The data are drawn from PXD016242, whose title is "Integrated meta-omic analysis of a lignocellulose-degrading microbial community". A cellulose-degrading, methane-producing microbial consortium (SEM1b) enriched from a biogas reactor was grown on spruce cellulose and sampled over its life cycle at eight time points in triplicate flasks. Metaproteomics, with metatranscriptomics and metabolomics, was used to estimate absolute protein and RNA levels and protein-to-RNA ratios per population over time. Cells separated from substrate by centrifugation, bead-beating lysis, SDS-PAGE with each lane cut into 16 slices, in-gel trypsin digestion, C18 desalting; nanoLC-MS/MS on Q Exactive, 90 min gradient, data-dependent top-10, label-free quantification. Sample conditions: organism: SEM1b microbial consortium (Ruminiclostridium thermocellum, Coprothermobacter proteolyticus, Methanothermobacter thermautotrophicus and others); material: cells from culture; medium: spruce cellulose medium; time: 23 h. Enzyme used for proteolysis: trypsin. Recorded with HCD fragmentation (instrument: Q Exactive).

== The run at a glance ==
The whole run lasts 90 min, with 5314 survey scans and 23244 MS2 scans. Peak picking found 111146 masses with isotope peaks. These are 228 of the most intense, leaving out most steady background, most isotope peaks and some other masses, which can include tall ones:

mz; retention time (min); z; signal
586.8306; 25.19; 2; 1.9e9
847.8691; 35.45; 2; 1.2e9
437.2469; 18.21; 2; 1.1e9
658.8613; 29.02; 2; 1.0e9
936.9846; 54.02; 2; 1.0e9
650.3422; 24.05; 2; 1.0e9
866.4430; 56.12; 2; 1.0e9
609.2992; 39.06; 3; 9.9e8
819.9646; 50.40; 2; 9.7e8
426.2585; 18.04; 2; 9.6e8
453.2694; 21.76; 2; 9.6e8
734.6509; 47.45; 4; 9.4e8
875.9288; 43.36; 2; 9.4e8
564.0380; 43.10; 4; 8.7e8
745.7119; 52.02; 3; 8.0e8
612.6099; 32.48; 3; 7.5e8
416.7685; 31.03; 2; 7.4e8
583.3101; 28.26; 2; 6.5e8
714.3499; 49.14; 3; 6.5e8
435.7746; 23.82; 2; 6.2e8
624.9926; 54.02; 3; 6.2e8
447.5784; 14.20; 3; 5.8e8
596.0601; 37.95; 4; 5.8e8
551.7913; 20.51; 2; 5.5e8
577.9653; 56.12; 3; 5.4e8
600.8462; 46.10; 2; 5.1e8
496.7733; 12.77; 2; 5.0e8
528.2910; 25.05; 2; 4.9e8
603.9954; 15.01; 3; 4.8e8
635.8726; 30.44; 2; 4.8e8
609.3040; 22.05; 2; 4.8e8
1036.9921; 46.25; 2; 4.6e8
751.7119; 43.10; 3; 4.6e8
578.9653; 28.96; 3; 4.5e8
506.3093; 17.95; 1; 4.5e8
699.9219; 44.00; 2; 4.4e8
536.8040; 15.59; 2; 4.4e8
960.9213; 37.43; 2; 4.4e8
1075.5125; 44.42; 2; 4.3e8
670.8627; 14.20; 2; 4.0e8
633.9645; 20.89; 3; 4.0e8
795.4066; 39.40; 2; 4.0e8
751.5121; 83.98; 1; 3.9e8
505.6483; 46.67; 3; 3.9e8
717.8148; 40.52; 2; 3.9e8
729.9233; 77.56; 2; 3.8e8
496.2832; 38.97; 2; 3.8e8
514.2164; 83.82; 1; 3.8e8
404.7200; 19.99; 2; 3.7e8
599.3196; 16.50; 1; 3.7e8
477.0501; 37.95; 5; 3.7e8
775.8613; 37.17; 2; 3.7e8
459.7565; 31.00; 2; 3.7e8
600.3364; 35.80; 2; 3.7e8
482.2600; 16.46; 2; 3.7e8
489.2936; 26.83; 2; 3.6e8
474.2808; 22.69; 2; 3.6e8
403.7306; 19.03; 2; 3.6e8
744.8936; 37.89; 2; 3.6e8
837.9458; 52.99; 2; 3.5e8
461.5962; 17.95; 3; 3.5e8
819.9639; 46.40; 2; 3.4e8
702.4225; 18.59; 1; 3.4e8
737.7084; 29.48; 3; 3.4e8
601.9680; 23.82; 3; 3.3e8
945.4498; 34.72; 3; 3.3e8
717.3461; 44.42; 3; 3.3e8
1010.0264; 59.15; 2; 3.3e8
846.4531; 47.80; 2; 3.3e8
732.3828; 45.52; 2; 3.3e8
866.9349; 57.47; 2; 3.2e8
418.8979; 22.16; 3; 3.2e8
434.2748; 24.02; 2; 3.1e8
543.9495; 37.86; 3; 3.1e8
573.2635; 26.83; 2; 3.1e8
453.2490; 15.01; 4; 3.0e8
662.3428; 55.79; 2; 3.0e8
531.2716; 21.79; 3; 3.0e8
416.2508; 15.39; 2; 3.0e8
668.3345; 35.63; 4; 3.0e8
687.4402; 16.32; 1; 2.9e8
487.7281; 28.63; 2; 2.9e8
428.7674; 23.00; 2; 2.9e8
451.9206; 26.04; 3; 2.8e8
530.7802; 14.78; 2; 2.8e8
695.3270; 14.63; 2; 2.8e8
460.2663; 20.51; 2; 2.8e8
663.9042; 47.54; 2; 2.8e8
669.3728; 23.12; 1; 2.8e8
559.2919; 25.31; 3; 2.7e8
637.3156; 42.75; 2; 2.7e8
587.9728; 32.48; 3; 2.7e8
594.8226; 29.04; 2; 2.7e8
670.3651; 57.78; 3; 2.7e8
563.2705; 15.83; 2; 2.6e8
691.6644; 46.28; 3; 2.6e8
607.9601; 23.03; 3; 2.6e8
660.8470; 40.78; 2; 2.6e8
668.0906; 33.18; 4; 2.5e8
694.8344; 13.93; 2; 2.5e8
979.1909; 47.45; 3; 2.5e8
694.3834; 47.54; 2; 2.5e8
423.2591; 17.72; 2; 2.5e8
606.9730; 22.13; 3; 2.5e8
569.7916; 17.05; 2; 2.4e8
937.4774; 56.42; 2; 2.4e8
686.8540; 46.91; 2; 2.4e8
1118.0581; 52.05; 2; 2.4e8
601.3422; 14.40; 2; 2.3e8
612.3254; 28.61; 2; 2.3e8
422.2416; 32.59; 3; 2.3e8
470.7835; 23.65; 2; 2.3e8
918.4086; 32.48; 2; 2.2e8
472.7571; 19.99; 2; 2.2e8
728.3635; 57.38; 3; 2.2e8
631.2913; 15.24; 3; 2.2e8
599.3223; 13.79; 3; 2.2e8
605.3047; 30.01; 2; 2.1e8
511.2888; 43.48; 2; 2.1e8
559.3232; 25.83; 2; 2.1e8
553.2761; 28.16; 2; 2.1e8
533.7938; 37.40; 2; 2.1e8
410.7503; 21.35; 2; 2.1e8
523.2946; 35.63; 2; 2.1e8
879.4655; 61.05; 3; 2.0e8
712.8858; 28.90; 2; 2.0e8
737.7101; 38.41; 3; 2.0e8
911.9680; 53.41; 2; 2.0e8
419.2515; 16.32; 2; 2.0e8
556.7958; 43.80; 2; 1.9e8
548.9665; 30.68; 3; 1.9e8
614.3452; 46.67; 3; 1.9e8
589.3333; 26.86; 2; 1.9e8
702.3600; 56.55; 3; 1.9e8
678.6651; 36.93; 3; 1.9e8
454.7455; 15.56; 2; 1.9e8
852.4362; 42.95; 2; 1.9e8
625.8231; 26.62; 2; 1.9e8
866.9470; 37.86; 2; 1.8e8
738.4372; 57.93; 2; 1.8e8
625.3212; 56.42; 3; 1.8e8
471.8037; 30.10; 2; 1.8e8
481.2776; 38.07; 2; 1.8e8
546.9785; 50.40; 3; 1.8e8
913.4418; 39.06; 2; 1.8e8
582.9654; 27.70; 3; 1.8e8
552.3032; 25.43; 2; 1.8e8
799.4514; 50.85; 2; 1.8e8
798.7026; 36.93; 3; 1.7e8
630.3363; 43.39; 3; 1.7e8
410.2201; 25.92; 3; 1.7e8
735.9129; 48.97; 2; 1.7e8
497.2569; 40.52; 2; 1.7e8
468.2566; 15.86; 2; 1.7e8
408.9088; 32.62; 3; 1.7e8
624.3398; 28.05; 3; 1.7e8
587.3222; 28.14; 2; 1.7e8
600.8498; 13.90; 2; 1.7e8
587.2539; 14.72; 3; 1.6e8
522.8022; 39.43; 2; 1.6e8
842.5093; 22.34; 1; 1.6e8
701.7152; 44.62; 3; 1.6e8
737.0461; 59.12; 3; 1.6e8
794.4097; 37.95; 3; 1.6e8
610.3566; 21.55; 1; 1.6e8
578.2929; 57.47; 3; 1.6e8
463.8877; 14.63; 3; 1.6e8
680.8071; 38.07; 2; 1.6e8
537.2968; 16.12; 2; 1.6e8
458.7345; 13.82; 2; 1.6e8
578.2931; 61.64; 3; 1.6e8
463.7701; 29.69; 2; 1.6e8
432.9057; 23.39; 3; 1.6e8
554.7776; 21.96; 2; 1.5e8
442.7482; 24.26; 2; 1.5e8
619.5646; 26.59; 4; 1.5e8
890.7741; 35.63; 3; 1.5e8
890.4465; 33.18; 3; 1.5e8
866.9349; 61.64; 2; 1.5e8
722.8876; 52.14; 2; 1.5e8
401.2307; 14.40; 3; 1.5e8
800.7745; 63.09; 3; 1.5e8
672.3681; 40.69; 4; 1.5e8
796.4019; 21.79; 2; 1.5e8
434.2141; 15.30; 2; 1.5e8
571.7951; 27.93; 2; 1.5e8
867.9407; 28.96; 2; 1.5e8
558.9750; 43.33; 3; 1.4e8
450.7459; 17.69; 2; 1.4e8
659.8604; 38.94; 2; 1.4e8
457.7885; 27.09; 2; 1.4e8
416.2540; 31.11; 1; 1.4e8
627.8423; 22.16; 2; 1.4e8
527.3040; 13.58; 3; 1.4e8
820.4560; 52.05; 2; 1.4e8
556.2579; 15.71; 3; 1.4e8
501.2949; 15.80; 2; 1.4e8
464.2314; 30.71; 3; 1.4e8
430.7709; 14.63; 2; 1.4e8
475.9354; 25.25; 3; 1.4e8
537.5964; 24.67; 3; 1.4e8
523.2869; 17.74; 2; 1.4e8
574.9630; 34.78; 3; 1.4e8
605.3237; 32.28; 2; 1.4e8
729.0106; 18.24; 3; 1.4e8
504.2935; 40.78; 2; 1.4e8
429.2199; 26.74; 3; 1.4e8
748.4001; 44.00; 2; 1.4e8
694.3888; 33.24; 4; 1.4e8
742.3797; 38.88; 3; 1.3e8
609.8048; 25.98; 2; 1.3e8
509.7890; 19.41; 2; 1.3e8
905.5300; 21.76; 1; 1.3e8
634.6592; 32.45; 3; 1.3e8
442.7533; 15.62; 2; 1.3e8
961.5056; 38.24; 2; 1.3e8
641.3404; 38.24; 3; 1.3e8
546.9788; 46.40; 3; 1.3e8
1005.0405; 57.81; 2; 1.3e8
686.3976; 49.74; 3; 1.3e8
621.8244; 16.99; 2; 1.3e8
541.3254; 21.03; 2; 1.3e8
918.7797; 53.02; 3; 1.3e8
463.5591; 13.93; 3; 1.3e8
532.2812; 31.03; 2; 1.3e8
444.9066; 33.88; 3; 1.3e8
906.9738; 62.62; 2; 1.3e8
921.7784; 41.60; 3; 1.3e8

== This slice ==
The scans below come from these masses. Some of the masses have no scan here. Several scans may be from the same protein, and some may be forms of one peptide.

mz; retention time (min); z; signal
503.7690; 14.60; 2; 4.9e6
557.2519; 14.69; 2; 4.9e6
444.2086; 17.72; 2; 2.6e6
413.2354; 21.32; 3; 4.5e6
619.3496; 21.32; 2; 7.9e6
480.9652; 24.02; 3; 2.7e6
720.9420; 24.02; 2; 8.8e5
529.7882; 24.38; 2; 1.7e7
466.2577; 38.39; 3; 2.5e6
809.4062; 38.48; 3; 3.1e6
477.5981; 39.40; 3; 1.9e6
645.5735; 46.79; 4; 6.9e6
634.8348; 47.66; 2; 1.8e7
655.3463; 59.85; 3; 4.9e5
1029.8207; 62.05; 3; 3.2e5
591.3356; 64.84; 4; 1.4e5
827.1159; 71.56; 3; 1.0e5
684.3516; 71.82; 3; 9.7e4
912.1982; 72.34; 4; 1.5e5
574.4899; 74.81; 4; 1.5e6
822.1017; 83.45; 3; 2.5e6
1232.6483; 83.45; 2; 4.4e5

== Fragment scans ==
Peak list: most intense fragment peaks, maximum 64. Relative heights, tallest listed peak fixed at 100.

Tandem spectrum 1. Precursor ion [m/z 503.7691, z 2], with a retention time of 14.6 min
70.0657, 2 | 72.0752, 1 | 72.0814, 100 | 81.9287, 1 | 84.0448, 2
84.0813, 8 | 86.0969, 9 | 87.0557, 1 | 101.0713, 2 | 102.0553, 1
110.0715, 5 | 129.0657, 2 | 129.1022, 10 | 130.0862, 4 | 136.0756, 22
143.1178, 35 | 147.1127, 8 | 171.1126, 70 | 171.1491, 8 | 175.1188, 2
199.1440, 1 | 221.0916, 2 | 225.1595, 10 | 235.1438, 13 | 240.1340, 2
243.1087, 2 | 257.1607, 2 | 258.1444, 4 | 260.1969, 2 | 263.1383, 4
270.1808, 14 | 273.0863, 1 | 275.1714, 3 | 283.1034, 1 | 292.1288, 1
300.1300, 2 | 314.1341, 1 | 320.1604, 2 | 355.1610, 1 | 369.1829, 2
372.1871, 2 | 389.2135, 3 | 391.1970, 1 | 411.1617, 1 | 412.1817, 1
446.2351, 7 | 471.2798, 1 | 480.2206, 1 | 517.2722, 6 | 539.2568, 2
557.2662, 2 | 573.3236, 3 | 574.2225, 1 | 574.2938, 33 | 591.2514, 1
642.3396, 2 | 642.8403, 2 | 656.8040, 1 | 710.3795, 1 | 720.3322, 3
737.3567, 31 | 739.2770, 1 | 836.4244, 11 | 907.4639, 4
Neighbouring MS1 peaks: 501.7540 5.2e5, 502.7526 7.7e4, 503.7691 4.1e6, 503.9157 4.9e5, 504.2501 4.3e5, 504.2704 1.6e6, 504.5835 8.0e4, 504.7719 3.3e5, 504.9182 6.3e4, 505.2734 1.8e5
Annotation:
| m/z | ion |
|---|---|
| 147.1127 | y1 |
| 275.1714 | y2 |
| 389.2135 | y3 |
| 446.2351 | y4 |
| 517.2722 | y5 |
| 574.2938 | y6 |
| 737.3567 | y7 |
| 369.1829 | y7²⁺ |
| 836.4244 | y8 |
| 907.4639 | y9 |
| 171.1126 | b2 |
| 270.1808 | b3 |
| 129.1022 | y1-H2O |
| 130.0862 | y1-NH3 |
| 257.1607 | y2-H2O |
| 258.1444 | y2-NH3 |
| 372.1871 | y3-NH3 |
| 557.2662 | y6-NH3 |
| 720.3322 | y7-NH3 |
| 143.1178 | a2 |
| 129.0657 | internal GA |
| 221.0916 | internal YG |
| 235.1438 | internal VY-CO |
| 243.1087 | internal NQ |
| 263.1383 | internal VY |
| 292.1288 | internal YGA |
| 300.1300 | internal GNQ |
| 320.1604 | internal VYG |
| 391.1970 | internal AVYG |
| 72.0814 | imm(V) |
| 84.0448 | imm(Q-NH3) |
| 84.0813 | imm(K-NH3) |
| 87.0557 | imm(N) |
| 101.0713 | imm(Q) |
| 136.0756 | imm(Y) |
What it could be:
- VAVYGAGNQK | 0.99
Protein: 5,10-methenyltetrahydromethanopterin hydrogenase (HA285_01090, A0A7J4MUD6, Methanothermobacter thermautotrophicus)

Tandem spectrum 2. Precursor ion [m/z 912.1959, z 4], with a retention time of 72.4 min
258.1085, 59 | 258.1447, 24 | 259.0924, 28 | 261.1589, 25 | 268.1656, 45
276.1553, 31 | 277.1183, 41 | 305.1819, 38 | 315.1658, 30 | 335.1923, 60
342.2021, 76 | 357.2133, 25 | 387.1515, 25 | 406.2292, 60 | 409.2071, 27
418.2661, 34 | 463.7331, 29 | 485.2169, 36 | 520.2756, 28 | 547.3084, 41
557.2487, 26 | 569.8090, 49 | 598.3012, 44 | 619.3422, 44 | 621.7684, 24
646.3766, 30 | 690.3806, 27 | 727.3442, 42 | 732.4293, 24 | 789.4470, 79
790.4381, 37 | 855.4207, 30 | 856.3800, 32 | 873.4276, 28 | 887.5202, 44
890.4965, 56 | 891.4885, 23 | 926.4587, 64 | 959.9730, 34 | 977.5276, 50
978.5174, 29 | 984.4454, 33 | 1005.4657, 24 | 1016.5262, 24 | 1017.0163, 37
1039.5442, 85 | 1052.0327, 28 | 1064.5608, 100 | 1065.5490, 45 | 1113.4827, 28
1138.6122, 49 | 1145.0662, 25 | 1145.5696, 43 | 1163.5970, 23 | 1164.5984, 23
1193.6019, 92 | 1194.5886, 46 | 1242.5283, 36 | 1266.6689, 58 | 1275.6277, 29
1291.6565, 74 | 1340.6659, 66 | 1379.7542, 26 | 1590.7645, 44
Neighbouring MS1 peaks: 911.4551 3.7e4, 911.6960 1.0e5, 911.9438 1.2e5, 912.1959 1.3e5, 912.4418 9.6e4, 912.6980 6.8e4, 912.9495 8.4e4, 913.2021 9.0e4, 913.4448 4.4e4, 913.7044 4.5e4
Annotation:
| m/z | ion |
|---|---|
| 276.1553 | y2 |
| 1275.6277 | y10 |
| 1590.7645 | y13 |
| 959.9730 | y16²⁺ |
| 1052.0327 | y18²⁺ |
| 1145.0662 | y20²⁺ |
| 485.2169 | b4 |
| 598.3012 | b5 |
| 727.3442 | b6 |
| 856.3800 | b7 |
| 984.4454 | b8 |
| 1113.4827 | b9 |
| 557.2487 | b9²⁺ |
| 1242.5283 | b10 |
| 621.7684 | b10²⁺ |
| 258.1447 | y2-H2O |
| 258.1085 | internal DAA |
| 387.1515 | internal EEQ |
| 1145.5696 | y20²⁺+i |
What it could be:
- SM[+15.9949]HLLEEQEELDAALNTLSDLDDEVNKWIEK with an M+2 precursor | 0.85
Protein: 5,10-methenyltetrahydromethanopterin hydrogenase (HA285_01090, A0A7J4MUD6, Methanothermobacter thermautotrophicus)

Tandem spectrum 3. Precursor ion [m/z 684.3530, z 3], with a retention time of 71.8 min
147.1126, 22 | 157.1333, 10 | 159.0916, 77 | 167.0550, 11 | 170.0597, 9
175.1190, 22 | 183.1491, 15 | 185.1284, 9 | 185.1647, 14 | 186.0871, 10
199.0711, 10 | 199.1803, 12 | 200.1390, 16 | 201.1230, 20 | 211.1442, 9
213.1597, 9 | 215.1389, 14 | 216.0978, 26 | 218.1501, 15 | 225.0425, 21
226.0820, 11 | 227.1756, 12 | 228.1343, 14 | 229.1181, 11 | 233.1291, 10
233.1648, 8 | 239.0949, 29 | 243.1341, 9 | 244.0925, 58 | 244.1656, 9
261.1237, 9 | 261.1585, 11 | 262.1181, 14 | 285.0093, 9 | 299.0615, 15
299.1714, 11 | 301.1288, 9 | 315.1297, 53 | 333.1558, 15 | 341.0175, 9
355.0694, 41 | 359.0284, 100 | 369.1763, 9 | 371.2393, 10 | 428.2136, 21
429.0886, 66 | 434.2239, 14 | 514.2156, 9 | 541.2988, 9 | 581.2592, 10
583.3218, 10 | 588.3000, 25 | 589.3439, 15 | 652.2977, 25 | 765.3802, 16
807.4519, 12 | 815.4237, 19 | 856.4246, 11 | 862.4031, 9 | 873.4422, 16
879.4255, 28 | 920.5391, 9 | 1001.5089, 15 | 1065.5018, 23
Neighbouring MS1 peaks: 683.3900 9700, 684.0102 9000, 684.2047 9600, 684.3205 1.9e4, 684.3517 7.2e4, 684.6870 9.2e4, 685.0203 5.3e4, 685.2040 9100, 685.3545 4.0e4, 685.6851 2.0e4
Annotation:
| m/z | ion |
|---|---|
| 147.1126 | y1 |
| 218.1501 | y2 |
| 434.2239 | y4 |
| 581.2592 | y5 |
| 652.2977 | y6 |
| 765.3802 | y7 |
| 879.4255 | y8 |
| 1065.5018 | y9 |
| 244.0925 | b2 |
| 315.1297 | b3 |
| 428.2136 | b4 |
| 541.2988 | b5 |
| 873.4422 | b8 |
| 200.1390 | y2-H2O |
| 201.1230 | y2-NH3 |
| 588.3000 | y6-CH4SO |
| 815.4237 | y8-CH4SO |
| 862.4031 | y8-NH3 |
| 1001.5089 | y9-CH4SO |
| 226.0820 | b2-H2O |
| 856.4246 | b8-NH3 |
| 216.0978 | a2 |
| 299.1714 | internal NAL |
| 333.1558 | internal FNA |
| 159.0916 | imm(W) |
What it could be:
- NEAILFNALWNLAM[+15.9949]SEAK | 0.99
Protein: Rhomboid family protein (Cthe_1048, A3DEA1, Acetivibrio thermocellus)

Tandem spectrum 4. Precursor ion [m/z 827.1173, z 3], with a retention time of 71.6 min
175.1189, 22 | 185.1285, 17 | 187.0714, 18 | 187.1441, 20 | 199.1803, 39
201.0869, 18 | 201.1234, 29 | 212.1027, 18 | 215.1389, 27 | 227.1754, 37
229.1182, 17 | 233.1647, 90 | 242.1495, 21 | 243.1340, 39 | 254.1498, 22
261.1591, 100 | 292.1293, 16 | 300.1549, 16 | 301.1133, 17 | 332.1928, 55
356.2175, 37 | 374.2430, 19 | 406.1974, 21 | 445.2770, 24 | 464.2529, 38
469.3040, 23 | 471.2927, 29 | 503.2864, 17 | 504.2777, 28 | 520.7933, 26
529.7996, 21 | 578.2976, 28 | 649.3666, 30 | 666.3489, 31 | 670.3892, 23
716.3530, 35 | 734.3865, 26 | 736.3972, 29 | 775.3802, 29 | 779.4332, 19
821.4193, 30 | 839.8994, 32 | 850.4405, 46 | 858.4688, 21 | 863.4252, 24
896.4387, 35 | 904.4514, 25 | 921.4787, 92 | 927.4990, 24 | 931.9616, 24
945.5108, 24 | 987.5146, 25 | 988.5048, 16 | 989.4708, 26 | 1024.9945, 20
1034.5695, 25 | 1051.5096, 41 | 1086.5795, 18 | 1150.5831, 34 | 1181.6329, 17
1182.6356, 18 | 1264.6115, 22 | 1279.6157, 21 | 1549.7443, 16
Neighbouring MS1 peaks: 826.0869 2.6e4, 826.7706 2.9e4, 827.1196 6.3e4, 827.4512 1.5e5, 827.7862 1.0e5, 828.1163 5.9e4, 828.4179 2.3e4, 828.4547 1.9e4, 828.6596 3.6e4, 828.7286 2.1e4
Annotation:
| m/z | ion |
|---|---|
| 464.2529 | y4 |
| 578.2976 | y5 |
| 734.3865 | y7 |
| 821.4193 | y8 |
| 1051.5096 | y10 |
| 1150.5831 | y11 |
| 242.1495 | b2 |
| 945.5108 | b8 |
| 670.3892 | y7-CH4SO |
| 858.4688 | y9-CH4SO |
| 904.4514 | y9-H2O |
| 987.5146 | y10-CH4SO |
| 1086.5795 | y11-CH4SO |
| 927.4990 | b8-H2O |
What it could be:
- QILM[+15.9949]TLQTIASLVETSGVNGM[+15.9949]LK | 0.90
Protein: 5,10-methenyltetrahydromethanopterin hydrogenase (HA285_01090, A0A7J4MUD6, Methanothermobacter thermautotrophicus)

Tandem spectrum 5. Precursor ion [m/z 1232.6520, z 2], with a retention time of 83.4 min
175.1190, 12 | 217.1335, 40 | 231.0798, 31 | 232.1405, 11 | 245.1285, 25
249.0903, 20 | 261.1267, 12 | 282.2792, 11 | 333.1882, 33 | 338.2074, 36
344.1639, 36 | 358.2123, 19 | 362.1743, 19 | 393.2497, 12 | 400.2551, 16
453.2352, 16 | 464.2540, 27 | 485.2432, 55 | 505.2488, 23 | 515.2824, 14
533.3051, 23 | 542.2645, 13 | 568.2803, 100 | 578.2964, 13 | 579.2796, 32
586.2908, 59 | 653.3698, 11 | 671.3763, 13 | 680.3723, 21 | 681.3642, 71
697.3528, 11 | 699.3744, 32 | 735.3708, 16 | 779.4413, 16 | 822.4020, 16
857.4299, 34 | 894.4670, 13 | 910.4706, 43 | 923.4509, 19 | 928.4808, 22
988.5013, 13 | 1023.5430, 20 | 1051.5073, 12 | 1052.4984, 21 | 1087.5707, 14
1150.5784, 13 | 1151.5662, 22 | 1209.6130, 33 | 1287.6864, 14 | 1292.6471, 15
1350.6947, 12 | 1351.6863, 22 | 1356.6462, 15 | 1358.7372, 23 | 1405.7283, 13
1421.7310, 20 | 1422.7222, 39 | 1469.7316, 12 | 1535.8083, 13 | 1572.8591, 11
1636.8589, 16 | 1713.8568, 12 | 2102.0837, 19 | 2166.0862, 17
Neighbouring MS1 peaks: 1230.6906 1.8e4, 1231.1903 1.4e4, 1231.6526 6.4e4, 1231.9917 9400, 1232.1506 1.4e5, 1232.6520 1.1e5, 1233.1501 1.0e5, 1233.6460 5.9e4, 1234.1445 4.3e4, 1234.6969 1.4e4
Annotation:
| m/z | ion |
|---|---|
| 464.2540 | y4 |
| 579.2796 | y5 |
| 735.3708 | y7 |
| 822.4020 | y8 |
| 923.4509 | y9 |
| 1052.4984 | y10 |
| 1151.5662 | y11 |
| 1351.6863 | y13 |
| 1422.7222 | y14 |
| 1535.8083 | y15 |
| 1636.8589 | y16 |
| 400.2551 | y4-CH4SO |
| 515.2824 | y5-CH4SO |
| 671.3763 | y7-CH4SO |
| 988.5013 | y10-CH4SO |
| 1087.5707 | y11-CH4SO |
| 1287.6864 | y13-CH4SO |
| 1572.8591 | y16-CH4SO |
| 338.2074 | b3-NH3 |
What it could be:
- QILMTLQTIASLVETSGVN[+0.9840]GM[+15.9949]LK | 0.95
Protein: 5,10-methenyltetrahydromethanopterin hydrogenase (HA285_01090, A0A7J4MUD6, Methanothermobacter thermautotrophicus)

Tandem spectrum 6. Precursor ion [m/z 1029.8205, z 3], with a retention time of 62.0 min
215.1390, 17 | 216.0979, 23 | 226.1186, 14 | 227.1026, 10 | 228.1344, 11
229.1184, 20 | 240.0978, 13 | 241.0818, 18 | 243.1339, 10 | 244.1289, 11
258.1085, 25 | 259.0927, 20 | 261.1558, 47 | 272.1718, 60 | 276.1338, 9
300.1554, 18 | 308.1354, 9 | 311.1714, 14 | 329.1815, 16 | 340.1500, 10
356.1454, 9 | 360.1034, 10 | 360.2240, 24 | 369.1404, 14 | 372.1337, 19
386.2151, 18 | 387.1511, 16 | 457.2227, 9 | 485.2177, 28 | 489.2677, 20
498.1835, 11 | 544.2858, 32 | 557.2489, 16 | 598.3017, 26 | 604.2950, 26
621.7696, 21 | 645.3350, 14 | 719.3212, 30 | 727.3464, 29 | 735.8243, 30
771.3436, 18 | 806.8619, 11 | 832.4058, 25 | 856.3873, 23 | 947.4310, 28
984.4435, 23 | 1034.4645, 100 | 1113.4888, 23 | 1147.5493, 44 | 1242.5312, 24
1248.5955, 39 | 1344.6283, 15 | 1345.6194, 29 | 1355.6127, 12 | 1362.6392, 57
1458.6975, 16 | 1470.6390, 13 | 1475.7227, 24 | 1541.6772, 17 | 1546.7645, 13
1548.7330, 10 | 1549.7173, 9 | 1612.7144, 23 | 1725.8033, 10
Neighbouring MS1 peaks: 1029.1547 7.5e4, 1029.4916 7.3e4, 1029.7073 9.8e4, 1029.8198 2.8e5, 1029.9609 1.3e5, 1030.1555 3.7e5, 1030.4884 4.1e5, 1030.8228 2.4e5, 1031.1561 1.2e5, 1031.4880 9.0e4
Annotation:
| m/z | ion |
|---|---|
| 261.1558 | y2 |
| 360.2240 | y3 |
| 489.2677 | y4 |
| 604.2950 | y5 |
| 719.3212 | y6 |
| 832.4058 | y7 |
| 947.4310 | y8 |
| 1034.4645 | y9 |
| 1147.5493 | y10 |
| 1248.5955 | y11 |
| 1362.6392 | y12 |
| 1475.7227 | y13 |
| 1546.7645 | y14 |
| 372.1337 | b3 |
| 485.2177 | b4 |
| 598.3017 | b5 |
| 727.3464 | b6 |
| 856.3873 | b7 |
| 984.4435 | b8 |
| 1113.4888 | b9 |
| 557.2489 | b9²⁺ |
| 1242.5312 | b10 |
| 621.7696 | b10²⁺ |
| 1355.6127 | b11 |
| 1470.6390 | b12 |
| 735.8243 | b12²⁺ |
| 1541.6772 | b13 |
| 771.3436 | b13²⁺ |
| 1612.7144 | b14 |
| 806.8619 | b14²⁺ |
| 1725.8033 | b15 |
| 244.1289 | y2-NH3 |
| 1344.6283 | y12-H2O |
| 1345.6194 | y12-NH3 |
| 1458.6975 | y13-NH3 |
| 308.1354 | b3-CH4SO |
| 457.2227 | a4 |
| 215.1390 | internal TL |
| 216.0979 | internal NT |
| 228.1344 | internal LN |
| 229.1184 | internal LD |
| 240.0978 | internal EQ-H2O |
| 241.0818 | internal EE-H2O |
| 243.1339 | internal LE |
| 258.1085 | internal EQ |
| 259.0927 | internal EE |
| 300.1554 | internal LDA |
| 311.1714 | internal LNT-H2O |
| 329.1815 | internal LNT |
| 360.1034 | internal DDE |
| 369.1404 | internal EEQ-H2O |
| 387.1511 | internal EEQ |
What it could be:
- SM[+15.9949]HLLEEQEELDAALNTLSDLDDEVNK | 0.99
Protein: 5,10-methenyltetrahydromethanopterin hydrogenase (HA285_01090, A0A7J4MUD6, Methanothermobacter thermautotrophicus)

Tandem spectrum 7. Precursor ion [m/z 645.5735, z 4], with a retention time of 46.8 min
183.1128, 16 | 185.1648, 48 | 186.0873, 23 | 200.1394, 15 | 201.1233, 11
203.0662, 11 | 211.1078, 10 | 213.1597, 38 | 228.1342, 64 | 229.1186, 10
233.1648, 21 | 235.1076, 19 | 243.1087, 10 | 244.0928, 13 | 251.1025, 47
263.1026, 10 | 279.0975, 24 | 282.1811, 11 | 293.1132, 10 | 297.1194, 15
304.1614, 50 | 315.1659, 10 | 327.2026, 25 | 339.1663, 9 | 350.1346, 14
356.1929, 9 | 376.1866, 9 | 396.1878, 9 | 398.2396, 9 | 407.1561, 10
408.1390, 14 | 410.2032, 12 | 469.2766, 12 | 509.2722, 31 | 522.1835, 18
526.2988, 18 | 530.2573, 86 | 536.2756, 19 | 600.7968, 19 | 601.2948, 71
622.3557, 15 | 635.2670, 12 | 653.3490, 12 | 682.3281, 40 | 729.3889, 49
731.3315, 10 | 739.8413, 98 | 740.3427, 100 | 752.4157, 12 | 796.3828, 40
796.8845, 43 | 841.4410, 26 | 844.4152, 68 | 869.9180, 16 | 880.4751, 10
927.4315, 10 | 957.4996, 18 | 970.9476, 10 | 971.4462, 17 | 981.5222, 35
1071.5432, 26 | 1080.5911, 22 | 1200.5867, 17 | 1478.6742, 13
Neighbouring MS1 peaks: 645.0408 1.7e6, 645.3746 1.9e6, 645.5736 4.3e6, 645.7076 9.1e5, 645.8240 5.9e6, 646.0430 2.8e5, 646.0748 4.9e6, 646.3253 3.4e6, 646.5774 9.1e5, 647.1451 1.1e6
Annotation: no ion series assigned
What it could be: unidentified

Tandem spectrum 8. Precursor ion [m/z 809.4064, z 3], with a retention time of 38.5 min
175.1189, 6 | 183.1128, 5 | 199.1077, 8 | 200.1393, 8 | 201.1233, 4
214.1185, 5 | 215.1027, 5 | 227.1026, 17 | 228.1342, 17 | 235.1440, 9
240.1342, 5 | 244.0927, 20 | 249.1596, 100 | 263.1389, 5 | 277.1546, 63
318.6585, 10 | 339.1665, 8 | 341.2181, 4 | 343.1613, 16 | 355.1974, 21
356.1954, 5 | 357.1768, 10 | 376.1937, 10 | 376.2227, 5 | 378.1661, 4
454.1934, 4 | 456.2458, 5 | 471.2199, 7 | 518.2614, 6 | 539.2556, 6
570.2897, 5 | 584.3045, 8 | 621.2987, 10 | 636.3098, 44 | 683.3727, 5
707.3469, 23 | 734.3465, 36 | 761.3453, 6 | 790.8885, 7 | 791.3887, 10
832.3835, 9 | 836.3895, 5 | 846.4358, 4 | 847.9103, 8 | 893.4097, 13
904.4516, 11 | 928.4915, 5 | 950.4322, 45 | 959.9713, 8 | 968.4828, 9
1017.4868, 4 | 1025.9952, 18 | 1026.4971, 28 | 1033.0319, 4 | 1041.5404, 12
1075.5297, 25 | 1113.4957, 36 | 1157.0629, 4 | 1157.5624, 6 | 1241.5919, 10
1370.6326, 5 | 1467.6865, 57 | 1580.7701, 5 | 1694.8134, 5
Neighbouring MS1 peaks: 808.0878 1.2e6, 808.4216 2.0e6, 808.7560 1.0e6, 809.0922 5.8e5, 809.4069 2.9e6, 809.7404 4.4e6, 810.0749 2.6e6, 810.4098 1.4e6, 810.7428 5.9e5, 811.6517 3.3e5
Annotation:
| m/z | ion |
|---|---|
| 175.1189 | y1 |
| 376.1937 | y4 |
| 539.2556 | y5 |
| 636.3098 | y6 |
| 318.6585 | y6²⁺ |
| 707.3469 | y7 |
| 836.3895 | y8 |
| 893.4097 | y9 |
| 950.4322 | y10 |
| 1113.4957 | y11 |
| 1241.5919 | y12 |
| 621.2987 | y12²⁺ |
| 1370.6326 | y13 |
| 1467.6865 | y14 |
| 734.3465 | y14²⁺ |
| 1580.7701 | y15 |
| 790.8885 | y15²⁺ |
| 1694.8134 | y16 |
| 847.9103 | y16²⁺ |
| 904.4516 | y17²⁺ |
| 968.4828 | y18²⁺ |
| 1075.5297 | y20²⁺ |
| 1157.0629 | y21²⁺ |
| 277.1546 | b2 |
| 376.2227 | b3 |
| 846.4358 | b7 |
| 959.9713 | y18-NH3²⁺ |
| 1017.4868 | b18-NH3²⁺ |
| 249.1596 | a2 |
| 199.1077 | internal PE-CO |
| 200.1393 | internal LN-CO |
| 215.1027 | internal VD |
| 227.1026 | internal PE |
| 228.1342 | internal LN |
| 235.1440 | internal YV-CO |
| 244.0927 | internal DQ |
| 263.1389 | internal YV |
| 341.2181 | internal LNL |
| 343.1613 | internal VDQ |
| 355.1974 | internal PEK |
| 356.1954 | internal QLN |
| 357.1768 | internal DQL |
| 378.1661 | internal YVD |
| 456.2458 | internal VDQL |
| 471.2199 | internal DQLN |
| 518.2614 | internal PEKY |
| 791.3887 | y15²⁺+i |
| 1157.5624 | y21²⁺+i |
What it could be:
- LYVDQLNLPEKYGGEAPYGGSR | 0.99
Protein: 5,10-methenyltetrahydromethanopterin hydrogenase (HA285_01090, A0A7J4MUD6, Methanothermobacter thermautotrophicus)

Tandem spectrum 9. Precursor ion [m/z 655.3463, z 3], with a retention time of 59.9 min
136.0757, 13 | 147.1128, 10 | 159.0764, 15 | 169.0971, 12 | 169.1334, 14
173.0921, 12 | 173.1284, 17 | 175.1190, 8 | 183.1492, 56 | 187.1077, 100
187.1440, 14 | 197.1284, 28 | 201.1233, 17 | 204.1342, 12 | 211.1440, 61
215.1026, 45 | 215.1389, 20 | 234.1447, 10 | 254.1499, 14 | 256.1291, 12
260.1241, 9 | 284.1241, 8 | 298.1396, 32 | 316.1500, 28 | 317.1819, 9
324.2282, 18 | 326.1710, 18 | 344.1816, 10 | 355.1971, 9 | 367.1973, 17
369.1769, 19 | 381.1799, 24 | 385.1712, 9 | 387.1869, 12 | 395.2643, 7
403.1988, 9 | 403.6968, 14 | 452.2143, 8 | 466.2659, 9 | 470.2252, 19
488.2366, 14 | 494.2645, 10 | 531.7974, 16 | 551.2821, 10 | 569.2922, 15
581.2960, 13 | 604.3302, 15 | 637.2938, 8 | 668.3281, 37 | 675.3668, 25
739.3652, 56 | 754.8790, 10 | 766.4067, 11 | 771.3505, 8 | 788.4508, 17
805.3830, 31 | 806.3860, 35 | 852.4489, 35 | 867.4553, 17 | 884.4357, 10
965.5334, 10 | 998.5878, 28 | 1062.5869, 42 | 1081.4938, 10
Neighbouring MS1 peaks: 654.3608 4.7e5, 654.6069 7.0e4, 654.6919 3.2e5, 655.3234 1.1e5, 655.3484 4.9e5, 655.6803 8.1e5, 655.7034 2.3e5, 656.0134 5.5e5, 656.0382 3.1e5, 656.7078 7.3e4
Annotation:
| m/z | ion |
|---|---|
| 147.1128 | y1 |
| 234.1447 | y2 |
| 381.1799 | y3 |
| 494.2645 | y4 |
| 581.2960 | y5 |
| 668.3281 | y6 |
| 739.3652 | y7 |
| 852.4489 | y8 |
| 965.5334 | y9 |
| 1062.5869 | y10 |
| 531.7974 | y10²⁺ |
| 215.1026 | b2 |
| 316.1500 | b3 |
| 387.1869 | b4 |
| 488.2366 | b5 |
| 317.1819 | y3-CH4SO |
| 604.3302 | y6-CH4SO |
| 675.3668 | y7-CH4SO |
| 788.4508 | y8-CH4SO |
| 998.5878 | y10-CH4SO |
| 298.1396 | b3-H2O |
| 369.1769 | b4-H2O |
| 470.2252 | b5-H2O |
| 569.2922 | b6-H2O |
| 771.3505 | b8-H2O |
| 884.4357 | b9-H2O |
| 187.1077 | a2 |
| 159.0764 | internal AS |
| 173.0921 | internal TA |
| 173.1284 | internal VT-CO |
| 183.1492 | internal IP-CO |
| 201.1233 | internal VT |
| 211.1440 | internal IP |
| 324.2282 | internal IPL |
| 395.2643 | internal PLIA |
What it could be:
- DVTATVDSIPLIASSIM[+15.9949]SK | 0.99
Protein: Pyrimidine-nucleoside phosphorylase (pdp, F4LQW7, Tepidanaerobacter acetatoxydans)

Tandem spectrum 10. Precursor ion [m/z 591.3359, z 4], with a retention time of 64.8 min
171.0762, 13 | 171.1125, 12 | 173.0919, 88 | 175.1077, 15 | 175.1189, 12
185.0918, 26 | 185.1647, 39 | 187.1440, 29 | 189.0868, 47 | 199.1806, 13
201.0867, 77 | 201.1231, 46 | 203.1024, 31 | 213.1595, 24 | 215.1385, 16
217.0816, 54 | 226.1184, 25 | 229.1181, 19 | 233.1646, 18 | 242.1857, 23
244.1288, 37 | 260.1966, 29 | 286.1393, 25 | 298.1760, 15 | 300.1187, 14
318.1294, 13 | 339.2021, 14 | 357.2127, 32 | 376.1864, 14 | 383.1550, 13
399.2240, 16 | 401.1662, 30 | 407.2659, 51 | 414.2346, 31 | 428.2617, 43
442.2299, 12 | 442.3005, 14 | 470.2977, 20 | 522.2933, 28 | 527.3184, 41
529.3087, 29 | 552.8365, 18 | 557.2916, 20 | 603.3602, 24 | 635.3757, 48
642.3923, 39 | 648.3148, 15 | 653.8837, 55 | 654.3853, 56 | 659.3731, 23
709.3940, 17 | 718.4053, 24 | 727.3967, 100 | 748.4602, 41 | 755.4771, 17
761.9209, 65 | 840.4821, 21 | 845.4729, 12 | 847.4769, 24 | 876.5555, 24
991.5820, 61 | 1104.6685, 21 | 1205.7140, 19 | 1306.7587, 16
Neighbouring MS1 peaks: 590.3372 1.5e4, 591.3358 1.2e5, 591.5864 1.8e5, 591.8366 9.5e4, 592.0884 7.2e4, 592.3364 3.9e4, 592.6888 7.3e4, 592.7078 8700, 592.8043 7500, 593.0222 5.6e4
Annotation: no ion series assigned
What it could be: unassigned

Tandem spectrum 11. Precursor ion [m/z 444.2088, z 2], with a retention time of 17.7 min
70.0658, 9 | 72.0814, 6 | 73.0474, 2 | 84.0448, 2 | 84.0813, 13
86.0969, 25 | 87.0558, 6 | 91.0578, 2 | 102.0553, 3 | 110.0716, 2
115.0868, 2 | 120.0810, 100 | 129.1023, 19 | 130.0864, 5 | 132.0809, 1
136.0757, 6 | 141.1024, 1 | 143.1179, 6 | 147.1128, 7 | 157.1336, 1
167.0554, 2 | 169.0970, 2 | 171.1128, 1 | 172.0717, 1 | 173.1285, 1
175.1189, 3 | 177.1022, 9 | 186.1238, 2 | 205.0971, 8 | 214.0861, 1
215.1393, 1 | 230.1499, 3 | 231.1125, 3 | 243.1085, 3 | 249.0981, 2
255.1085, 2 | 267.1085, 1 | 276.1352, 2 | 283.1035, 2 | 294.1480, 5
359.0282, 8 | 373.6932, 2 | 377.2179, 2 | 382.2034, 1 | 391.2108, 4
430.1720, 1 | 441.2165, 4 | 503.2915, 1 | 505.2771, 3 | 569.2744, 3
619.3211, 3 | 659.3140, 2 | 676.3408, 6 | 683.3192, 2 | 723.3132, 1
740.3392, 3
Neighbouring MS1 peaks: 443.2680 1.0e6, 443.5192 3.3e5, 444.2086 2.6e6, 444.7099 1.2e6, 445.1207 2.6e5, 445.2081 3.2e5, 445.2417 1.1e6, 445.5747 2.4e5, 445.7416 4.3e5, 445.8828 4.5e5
Annotation:
| m/z | ion |
|---|---|
| 147.1128 | y1 |
| 294.1480 | y2 |
| 441.2165 | y3 |
| 569.2744 | y5 |
| 683.3192 | y6 |
| 740.3392 | y7 |
| 205.0971 | b2 |
| 129.1023 | y1-H2O |
| 130.0864 | y1-NH3 |
| 230.1499 | y2-CH4SO |
| 276.1352 | y2-H2O |
| 377.2179 | y3-CH4SO |
| 505.2771 | y5-CH4SO |
| 619.3211 | y6-CH4SO |
| 676.3408 | y7-CH4SO |
| 723.3132 | y7-NH3 |
| 430.1720 | b5-NH3 |
| 177.1022 | a2 |
| 172.0717 | internal GN |
| 243.1085 | internal NGA |
| 84.0813 | imm(K-NH3) |
| 87.0558 | imm(N) |
| 120.0810 | imm(F) |
What it could be:
- FGNGAFM[+15.9949]K | 0.99
Protein: Pyrimidine-nucleoside phosphorylase (pdp, F4LQW7, Tepidanaerobacter acetatoxydans)

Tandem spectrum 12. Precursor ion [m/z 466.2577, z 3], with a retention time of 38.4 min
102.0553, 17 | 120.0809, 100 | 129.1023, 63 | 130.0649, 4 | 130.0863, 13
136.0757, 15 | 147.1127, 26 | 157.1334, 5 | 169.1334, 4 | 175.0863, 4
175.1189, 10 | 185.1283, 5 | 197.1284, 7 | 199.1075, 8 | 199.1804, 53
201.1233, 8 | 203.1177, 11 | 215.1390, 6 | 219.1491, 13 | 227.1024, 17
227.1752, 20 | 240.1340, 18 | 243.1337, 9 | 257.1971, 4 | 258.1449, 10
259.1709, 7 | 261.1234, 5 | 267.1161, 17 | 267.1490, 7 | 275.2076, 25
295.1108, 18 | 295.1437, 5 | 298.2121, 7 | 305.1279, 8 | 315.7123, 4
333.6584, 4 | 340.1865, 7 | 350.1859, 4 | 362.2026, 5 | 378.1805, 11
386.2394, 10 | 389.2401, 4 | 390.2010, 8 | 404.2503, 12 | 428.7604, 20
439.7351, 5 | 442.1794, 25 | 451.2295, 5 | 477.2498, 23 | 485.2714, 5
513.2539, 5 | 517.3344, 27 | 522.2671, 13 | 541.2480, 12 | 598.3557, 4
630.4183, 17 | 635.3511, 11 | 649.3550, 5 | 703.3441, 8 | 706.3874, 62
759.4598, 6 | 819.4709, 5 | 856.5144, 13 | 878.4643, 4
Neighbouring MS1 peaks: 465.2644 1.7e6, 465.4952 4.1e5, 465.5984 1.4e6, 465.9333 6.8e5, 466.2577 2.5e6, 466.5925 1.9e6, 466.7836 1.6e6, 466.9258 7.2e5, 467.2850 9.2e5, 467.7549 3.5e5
Annotation: no ion series assigned
What it could be: no confident match

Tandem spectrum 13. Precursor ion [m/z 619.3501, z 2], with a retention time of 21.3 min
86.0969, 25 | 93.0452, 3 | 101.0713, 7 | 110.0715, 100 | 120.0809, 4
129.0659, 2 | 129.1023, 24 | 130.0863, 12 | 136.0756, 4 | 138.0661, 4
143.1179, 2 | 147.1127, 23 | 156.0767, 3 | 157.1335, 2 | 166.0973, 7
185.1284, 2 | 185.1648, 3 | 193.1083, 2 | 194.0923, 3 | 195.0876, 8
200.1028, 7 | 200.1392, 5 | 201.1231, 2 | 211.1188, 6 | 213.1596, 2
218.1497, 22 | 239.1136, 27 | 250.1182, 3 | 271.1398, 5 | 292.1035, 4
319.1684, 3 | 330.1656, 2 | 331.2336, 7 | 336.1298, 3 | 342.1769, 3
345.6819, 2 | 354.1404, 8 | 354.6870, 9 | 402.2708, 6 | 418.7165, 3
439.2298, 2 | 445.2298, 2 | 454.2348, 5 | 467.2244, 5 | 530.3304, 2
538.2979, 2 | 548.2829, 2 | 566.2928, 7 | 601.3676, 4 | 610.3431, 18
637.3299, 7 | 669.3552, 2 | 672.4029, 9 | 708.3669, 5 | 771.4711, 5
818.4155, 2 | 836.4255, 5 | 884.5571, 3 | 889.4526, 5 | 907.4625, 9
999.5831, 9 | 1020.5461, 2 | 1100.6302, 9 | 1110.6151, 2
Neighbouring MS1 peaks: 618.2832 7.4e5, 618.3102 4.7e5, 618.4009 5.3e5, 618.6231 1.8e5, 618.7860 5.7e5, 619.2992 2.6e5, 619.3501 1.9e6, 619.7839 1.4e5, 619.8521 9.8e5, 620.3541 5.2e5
Annotation:
| m/z | ion |
|---|---|
| 147.1127 | y1 |
| 218.1497 | y2 |
| 331.2336 | y3 |
| 402.2708 | y4 |
| 530.3304 | y5 |
| 601.3676 | y6 |
| 672.4029 | y7 |
| 771.4711 | y8 |
| 884.5571 | y9 |
| 999.5831 | y10 |
| 1100.6302 | y11 |
| 239.1136 | b2 |
| 354.1404 | b3 |
| 467.2244 | b4 |
| 566.2928 | b5 |
| 637.3299 | b6 |
| 319.1684 | b6²⁺ |
| 708.3669 | b7 |
| 354.6870 | b7²⁺ |
| 836.4255 | b8 |
| 418.7165 | b8²⁺ |
| 907.4625 | b9 |
| 454.2348 | b9²⁺ |
| 1020.5461 | b10 |
| 129.1023 | y1-H2O |
| 130.0863 | y1-NH3 |
| 200.1392 | y2-H2O |
| 201.1231 | y2-NH3 |
| 336.1298 | b3-H2O |
| 548.2829 | b5-H2O |
| 345.6819 | b7-H2O²⁺ |
| 818.4155 | b8-H2O |
| 889.4526 | b9-H2O |
| 445.2298 | b9-H2O²⁺ |
| 211.1188 | a2 |
| 439.2298 | a4 |
| 538.2979 | a5 |
| 610.3431 | p-H2O²⁺ |
| 157.1335 | internal AL-CO |
| 185.1284 | internal AL |
| 185.1648 | internal LV-CO |
| 200.1028 | internal AQ |
| 213.1596 | internal LV |
| 271.1398 | internal AAQ |
| 330.1656 | internal TDL |
| 342.1769 | internal AAQA |
| 86.0969 | imm(L/I) |
| 101.0713 | imm(Q) |
| 110.0715 | imm(H) |
What it could be:
- HTDLVAAQALAK | 0.99
Protein: 5,10-methenyltetrahydromethanopterin hydrogenase (HA285_01090, A0A7J4MUD6, Methanothermobacter thermautotrophicus)

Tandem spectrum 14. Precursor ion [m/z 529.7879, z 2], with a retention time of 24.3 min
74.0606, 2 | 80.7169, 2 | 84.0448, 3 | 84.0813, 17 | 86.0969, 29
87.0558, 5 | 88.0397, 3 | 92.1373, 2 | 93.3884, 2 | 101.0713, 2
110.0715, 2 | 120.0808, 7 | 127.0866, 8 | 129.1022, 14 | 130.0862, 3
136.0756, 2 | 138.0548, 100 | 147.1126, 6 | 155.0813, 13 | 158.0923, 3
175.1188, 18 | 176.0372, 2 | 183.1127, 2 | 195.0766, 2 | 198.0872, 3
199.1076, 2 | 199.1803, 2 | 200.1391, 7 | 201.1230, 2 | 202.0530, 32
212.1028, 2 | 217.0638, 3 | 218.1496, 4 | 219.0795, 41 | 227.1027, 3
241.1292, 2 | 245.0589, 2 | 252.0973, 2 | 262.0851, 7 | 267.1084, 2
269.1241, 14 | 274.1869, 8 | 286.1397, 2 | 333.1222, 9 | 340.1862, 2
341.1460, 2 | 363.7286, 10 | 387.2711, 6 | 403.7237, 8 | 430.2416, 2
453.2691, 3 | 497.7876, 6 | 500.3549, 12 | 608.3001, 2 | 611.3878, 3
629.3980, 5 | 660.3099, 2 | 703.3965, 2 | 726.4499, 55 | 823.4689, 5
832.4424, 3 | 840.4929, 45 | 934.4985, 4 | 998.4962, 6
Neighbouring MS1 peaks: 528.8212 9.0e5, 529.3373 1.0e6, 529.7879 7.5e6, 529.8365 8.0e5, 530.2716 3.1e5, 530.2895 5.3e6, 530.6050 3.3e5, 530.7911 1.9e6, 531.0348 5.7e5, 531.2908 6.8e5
Annotation:
| m/z | ion |
|---|---|
| 175.1188 | y1 |
| 274.1869 | y2 |
| 387.2711 | y3 |
| 500.3549 | y4 |
| 629.3980 | y5 |
| 726.4499 | y6 |
| 363.7286 | y6²⁺ |
| 840.4929 | y7 |
| 219.0795 | b2 |
| 333.1222 | b3 |
| 158.0923 | y1-NH3 |
| 611.3878 | y5-H2O |
| 823.4689 | y7-NH3 |
| 155.0813 | b2-CH4SO |
| 269.1241 | b3-CH4SO |
| 608.3001 | b6-CH4SO |
| 497.7876 | p-CH4SO²⁺ |
| 199.1076 | internal PE-CO |
| 212.1028 | internal NP |
| 227.1027 | internal PE |
| 262.0851 | internal M[+15.9949]N |
| 340.1862 | internal PEL |
| 341.1460 | internal NPE |
| 453.2691 | internal PELL |
| 84.0448 | imm(E-H2O) |
| 86.0969 | imm(L/I) |
| 87.0558 | imm(N) |
What it could be:
- AM[+15.9949]NPELLVR | 0.99
Protein: 5,10-methenyltetrahydromethanopterin hydrogenase (HA285_01090, A0A7J4MUD6, Methanothermobacter thermautotrophicus)

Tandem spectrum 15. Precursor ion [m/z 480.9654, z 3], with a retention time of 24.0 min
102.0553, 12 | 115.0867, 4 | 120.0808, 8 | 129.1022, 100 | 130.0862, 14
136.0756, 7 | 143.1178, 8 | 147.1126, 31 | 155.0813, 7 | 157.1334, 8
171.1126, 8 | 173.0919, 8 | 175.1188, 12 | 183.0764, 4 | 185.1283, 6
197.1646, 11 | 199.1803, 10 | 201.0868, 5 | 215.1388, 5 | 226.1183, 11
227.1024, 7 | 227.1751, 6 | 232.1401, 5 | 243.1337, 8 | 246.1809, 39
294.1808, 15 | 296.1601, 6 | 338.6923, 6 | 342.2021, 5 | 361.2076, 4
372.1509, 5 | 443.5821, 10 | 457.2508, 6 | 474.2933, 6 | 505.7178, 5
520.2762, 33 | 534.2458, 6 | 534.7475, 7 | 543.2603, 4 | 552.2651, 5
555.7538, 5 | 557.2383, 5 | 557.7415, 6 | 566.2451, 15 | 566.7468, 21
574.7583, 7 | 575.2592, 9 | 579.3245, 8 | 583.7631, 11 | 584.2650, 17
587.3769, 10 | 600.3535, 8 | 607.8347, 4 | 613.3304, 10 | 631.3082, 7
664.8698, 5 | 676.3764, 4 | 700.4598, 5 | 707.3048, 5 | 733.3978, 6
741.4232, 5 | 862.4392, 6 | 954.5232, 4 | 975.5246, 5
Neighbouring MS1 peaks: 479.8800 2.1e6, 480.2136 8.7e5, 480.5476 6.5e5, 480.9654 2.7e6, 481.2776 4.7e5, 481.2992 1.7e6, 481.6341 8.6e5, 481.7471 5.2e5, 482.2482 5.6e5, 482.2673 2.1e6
Annotation:
| m/z | ion |
|---|---|
| 147.1126 | y1 |
| 246.1809 | y2 |
| 361.2076 | y3 |
| 474.2933 | y4 |
| 587.3769 | y5 |
| 700.4598 | y6 |
| 600.3535 | y12²⁺ |
| 613.3304 | b7 |
| 741.4232 | b8 |
| 129.1022 | y1-H2O |
| 130.0862 | y1-NH3 |
What it could be:
- KIAGGADKIILDVK | 0.99
Protein: Pyrimidine-nucleoside phosphorylase (pdp, F4LQW7, Tepidanaerobacter acetatoxydans)

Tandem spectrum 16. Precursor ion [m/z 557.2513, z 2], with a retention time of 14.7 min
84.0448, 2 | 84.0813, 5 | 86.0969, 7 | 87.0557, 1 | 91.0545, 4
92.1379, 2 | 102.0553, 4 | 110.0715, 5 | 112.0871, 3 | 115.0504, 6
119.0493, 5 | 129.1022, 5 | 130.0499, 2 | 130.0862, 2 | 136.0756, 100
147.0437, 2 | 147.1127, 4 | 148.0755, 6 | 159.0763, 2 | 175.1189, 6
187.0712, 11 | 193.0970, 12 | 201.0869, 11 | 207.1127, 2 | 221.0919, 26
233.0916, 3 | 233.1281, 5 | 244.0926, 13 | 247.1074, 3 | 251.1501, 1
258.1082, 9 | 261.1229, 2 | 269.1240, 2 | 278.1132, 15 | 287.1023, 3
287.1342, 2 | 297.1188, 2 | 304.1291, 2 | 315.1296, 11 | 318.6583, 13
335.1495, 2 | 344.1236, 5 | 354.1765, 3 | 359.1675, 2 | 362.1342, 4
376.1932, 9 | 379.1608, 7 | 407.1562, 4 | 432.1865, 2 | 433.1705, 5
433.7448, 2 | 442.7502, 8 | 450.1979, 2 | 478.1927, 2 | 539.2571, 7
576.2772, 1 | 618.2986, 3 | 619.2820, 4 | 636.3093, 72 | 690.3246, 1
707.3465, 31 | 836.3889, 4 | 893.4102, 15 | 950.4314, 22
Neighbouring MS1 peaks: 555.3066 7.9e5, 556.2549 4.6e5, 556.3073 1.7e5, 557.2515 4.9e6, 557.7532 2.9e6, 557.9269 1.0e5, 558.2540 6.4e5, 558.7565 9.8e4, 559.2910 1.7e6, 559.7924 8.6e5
Compared with scan 8, the neutral mass is about 1312.71 Da lighter. The peaks in common include that scan's y4, y5, y6, y6²⁺, y7, y8, y9 and y10.
Annotation:
| m/z | ion |
|---|---|
| 175.1189 | y1 |
| 376.1932 | y4 |
| 539.2571 | y5 |
| 636.3093 | y6 |
| 318.6583 | y6²⁺ |
| 707.3465 | y7 |
| 354.1765 | y7²⁺ |
| 836.3889 | y8 |
| 893.4102 | y9 |
| 950.4314 | y10 |
| 221.0919 | b2 |
| 278.1132 | b3 |
| 407.1562 | b4 |
| 478.1927 | b5 |
| 359.1675 | y4-NH3 |
| 618.2986 | y6-H2O |
| 619.2820 | y6-NH3 |
| 690.3246 | y7-NH3 |
| 193.0970 | a2 |
| 379.1608 | a4 |
| 450.1979 | a5 |
| 87.0557 | internal GG-CO |
| 115.0504 | internal GG |
| 159.0763 | internal GE-CO |
| 187.0712 | internal GE |
| 201.0869 | internal EA |
| 233.1281 | internal PY-CO |
| 244.0926 | internal GGE |
| 258.1082 | internal GEA |
| 261.1229 | internal PY |
| 315.1296 | internal GGEA |
| 84.0448 | imm(E-H2O) |
| 102.0553 | imm(E) |
| 112.0871 | imm(R-NH3) |
| 136.0756 | imm(Y) |
What it could be:
- YGGEAPYGGSR | 0.99
Protein: 5,10-methenyltetrahydromethanopterin hydrogenase (HA285_01090, A0A7J4MUD6, Methanothermobacter thermautotrophicus)

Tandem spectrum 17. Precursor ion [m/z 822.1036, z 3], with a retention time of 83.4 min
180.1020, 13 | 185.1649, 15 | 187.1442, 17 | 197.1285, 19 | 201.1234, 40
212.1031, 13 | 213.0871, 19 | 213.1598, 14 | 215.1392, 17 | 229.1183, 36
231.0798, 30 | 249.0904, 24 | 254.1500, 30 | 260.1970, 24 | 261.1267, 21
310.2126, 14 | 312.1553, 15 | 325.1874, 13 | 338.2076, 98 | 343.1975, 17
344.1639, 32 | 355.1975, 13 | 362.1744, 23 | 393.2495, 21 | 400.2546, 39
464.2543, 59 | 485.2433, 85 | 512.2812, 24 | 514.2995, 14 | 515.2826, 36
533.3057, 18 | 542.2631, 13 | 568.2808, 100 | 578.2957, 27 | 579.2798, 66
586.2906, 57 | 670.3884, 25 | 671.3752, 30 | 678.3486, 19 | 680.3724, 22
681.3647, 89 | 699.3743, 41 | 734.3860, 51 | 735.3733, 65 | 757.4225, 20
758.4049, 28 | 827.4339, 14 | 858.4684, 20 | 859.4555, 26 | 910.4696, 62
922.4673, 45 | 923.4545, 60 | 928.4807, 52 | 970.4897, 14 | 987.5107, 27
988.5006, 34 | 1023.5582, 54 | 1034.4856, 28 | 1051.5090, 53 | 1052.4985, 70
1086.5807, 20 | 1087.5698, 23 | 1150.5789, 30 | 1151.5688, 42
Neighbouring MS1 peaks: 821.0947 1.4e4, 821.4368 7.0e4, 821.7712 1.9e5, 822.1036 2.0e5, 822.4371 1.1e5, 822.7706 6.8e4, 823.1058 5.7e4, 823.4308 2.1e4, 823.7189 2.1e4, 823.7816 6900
Same neutral mass as scan 5, in a different charge state and at about the same time. Shared peaks include scan 5's y4, y5, y7, y9, y10 and y11.
Annotation:
| m/z | ion |
|---|---|
| 260.1970 | y2 |
| 464.2543 | y4 |
| 579.2798 | y5 |
| 678.3486 | y6 |
| 735.3733 | y7 |
| 923.4545 | y9 |
| 1052.4985 | y10 |
| 1151.5688 | y11 |
| 400.2546 | y4-CH4SO |
| 515.2826 | y5-CH4SO |
| 671.3752 | y7-CH4SO |
| 758.4049 | y8-CH4SO |
| 859.4555 | y9-CH4SO |
| 988.5006 | y10-CH4SO |
| 1034.4856 | y10-H2O |
| 1087.5698 | y11-CH4SO |
| 338.2076 | b3-NH3 |
| 325.1874 | internal TLQ-H2O |
| 343.1975 | internal TLQ |
What it could be:
- QILMTLQTIASLVETSGVN[+0.9840]GM[+15.9949]LK | 0.90
Protein: 5,10-methenyltetrahydromethanopterin hydrogenase (HA285_01090, A0A7J4MUD6, Methanothermobacter thermautotrophicus)

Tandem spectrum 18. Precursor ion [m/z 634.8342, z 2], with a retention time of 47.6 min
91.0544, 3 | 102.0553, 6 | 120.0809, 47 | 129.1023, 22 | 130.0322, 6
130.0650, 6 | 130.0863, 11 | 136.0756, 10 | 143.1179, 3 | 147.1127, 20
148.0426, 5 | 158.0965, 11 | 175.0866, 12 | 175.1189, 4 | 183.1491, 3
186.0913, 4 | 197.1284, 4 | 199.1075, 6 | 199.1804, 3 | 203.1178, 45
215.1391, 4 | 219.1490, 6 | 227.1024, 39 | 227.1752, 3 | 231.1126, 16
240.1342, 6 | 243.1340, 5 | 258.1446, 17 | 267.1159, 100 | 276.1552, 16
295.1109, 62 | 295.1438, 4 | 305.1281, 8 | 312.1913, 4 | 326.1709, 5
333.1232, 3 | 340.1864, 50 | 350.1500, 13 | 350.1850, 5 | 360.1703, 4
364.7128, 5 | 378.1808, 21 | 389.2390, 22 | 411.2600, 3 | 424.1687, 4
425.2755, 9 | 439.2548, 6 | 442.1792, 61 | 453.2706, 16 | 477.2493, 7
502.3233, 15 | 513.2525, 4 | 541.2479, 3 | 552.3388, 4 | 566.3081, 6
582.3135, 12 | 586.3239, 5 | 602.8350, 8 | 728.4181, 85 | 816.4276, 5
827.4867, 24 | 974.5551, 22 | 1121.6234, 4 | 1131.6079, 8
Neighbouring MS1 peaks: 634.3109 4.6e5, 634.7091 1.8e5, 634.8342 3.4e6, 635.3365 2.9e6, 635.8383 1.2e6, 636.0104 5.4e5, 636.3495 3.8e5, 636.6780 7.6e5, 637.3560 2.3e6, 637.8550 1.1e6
Annotation: no ion series assigned
What it could be: unknown

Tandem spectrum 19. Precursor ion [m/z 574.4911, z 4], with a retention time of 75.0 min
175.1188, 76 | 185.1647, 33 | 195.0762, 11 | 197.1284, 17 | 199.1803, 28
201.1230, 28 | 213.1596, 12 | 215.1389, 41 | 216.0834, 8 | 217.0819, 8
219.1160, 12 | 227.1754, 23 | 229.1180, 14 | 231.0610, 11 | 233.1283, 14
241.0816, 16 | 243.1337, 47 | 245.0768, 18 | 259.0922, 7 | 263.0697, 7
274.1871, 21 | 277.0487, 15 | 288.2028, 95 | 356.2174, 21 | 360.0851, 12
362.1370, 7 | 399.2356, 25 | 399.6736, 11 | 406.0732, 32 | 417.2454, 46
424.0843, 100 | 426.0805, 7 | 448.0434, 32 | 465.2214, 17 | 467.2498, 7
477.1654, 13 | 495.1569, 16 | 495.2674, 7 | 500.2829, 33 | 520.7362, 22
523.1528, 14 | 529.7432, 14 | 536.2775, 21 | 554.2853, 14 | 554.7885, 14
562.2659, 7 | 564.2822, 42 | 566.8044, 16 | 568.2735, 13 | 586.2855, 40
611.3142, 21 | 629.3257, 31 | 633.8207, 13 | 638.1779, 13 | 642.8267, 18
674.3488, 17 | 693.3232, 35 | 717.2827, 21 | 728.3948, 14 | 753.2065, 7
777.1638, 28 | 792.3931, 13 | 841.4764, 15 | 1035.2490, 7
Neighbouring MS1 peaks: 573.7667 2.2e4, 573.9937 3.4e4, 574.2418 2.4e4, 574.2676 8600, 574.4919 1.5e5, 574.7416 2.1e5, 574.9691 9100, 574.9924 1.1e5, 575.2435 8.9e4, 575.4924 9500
Annotation: no ion series assigned
What it could be: unassigned

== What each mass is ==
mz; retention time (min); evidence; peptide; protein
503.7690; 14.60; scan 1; VAVYGAGNQK; 5,10-methenyltetrahydromethanopterin hydrogenase (A0A7J4MUD6)
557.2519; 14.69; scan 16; YGGEAPYGGSR; 5,10-methenyltetrahydromethanopterin hydrogenase (A0A7J4MUD6)
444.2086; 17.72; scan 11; FGNGAFM[+15.9949]K; pdp
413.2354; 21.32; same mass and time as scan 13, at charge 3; HTDLVAAQALAK; 5,10-methenyltetrahydromethanopterin hydrogenase (A0A7J4MUD6)
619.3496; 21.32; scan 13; HTDLVAAQALAK; 5,10-methenyltetrahydromethanopterin hydrogenase (A0A7J4MUD6)
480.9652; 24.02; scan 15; KIAGGADKIILDVK; pdp
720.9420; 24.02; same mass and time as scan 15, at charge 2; KIAGGADKIILDVK; pdp
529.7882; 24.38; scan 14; AM[+15.9949]NPELLVR; 5,10-methenyltetrahydromethanopterin hydrogenase (A0A7J4MUD6)
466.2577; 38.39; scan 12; unknown; -
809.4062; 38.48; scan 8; LYVDQLNLPEKYGGEAPYGGSR; 5,10-methenyltetrahydromethanopterin hydrogenase (A0A7J4MUD6)
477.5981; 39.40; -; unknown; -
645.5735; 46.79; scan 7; unknown; -
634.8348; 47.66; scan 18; unknown; -
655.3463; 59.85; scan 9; DVTATVDSIPLIASSIM[+15.9949]SK; pdp
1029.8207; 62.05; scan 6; SM[+15.9949]HLLEEQEELDAALNTLSDLDDEVNK; 5,10-methenyltetrahydromethanopterin hydrogenase (A0A7J4MUD6)
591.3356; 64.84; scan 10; unknown; -
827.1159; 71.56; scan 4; QILM[+15.9949]TLQTIASLVETSGVNGM[+15.9949]LK; 5,10-methenyltetrahydromethanopterin hydrogenase (A0A7J4MUD6)
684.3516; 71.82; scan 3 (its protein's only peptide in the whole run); NEAILFNALWNLAM[+15.9949]SEAK; Rhomboid family protein (A3DEA1) (rests on one peptide)
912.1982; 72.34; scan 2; SM[+15.9949]HLLEEQEELDAALNTLSDLDDEVNKWIEK with an M+2 precursor; 5,10-methenyltetrahydromethanopterin hydrogenase (A0A7J4MUD6)
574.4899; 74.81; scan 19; unknown; -
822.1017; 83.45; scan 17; QILMTLQTIASLVETSGVN[+0.9840]GM[+15.9949]LK; 5,10-methenyltetrahydromethanopterin hydrogenase (A0A7J4MUD6)
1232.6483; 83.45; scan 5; QILMTLQTIASLVETSGVN[+0.9840]GM[+15.9949]LK; 5,10-methenyltetrahydromethanopterin hydrogenase (A0A7J4MUD6)

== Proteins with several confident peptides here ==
- Scans 1, 2, 4, 5, 6, 8, 13, 14, 16 and 17: 8 peptides of 5,10-methenyltetrahydromethanopterin hydrogenase (HA285_01090, A0A7J4MUD6, Methanothermobacter thermautotrophicus). These scans cover residues 3-34, 236-267, 271-301 and 306-317 of its 341 residues.
- Scans 9, 11 and 15: 3 peptides of Pyrimidine-nucleoside phosphorylase (pdp, F4LQW7, Tepidanaerobacter acetatoxydans). These scans cover residues 170-210 of its 442 residues.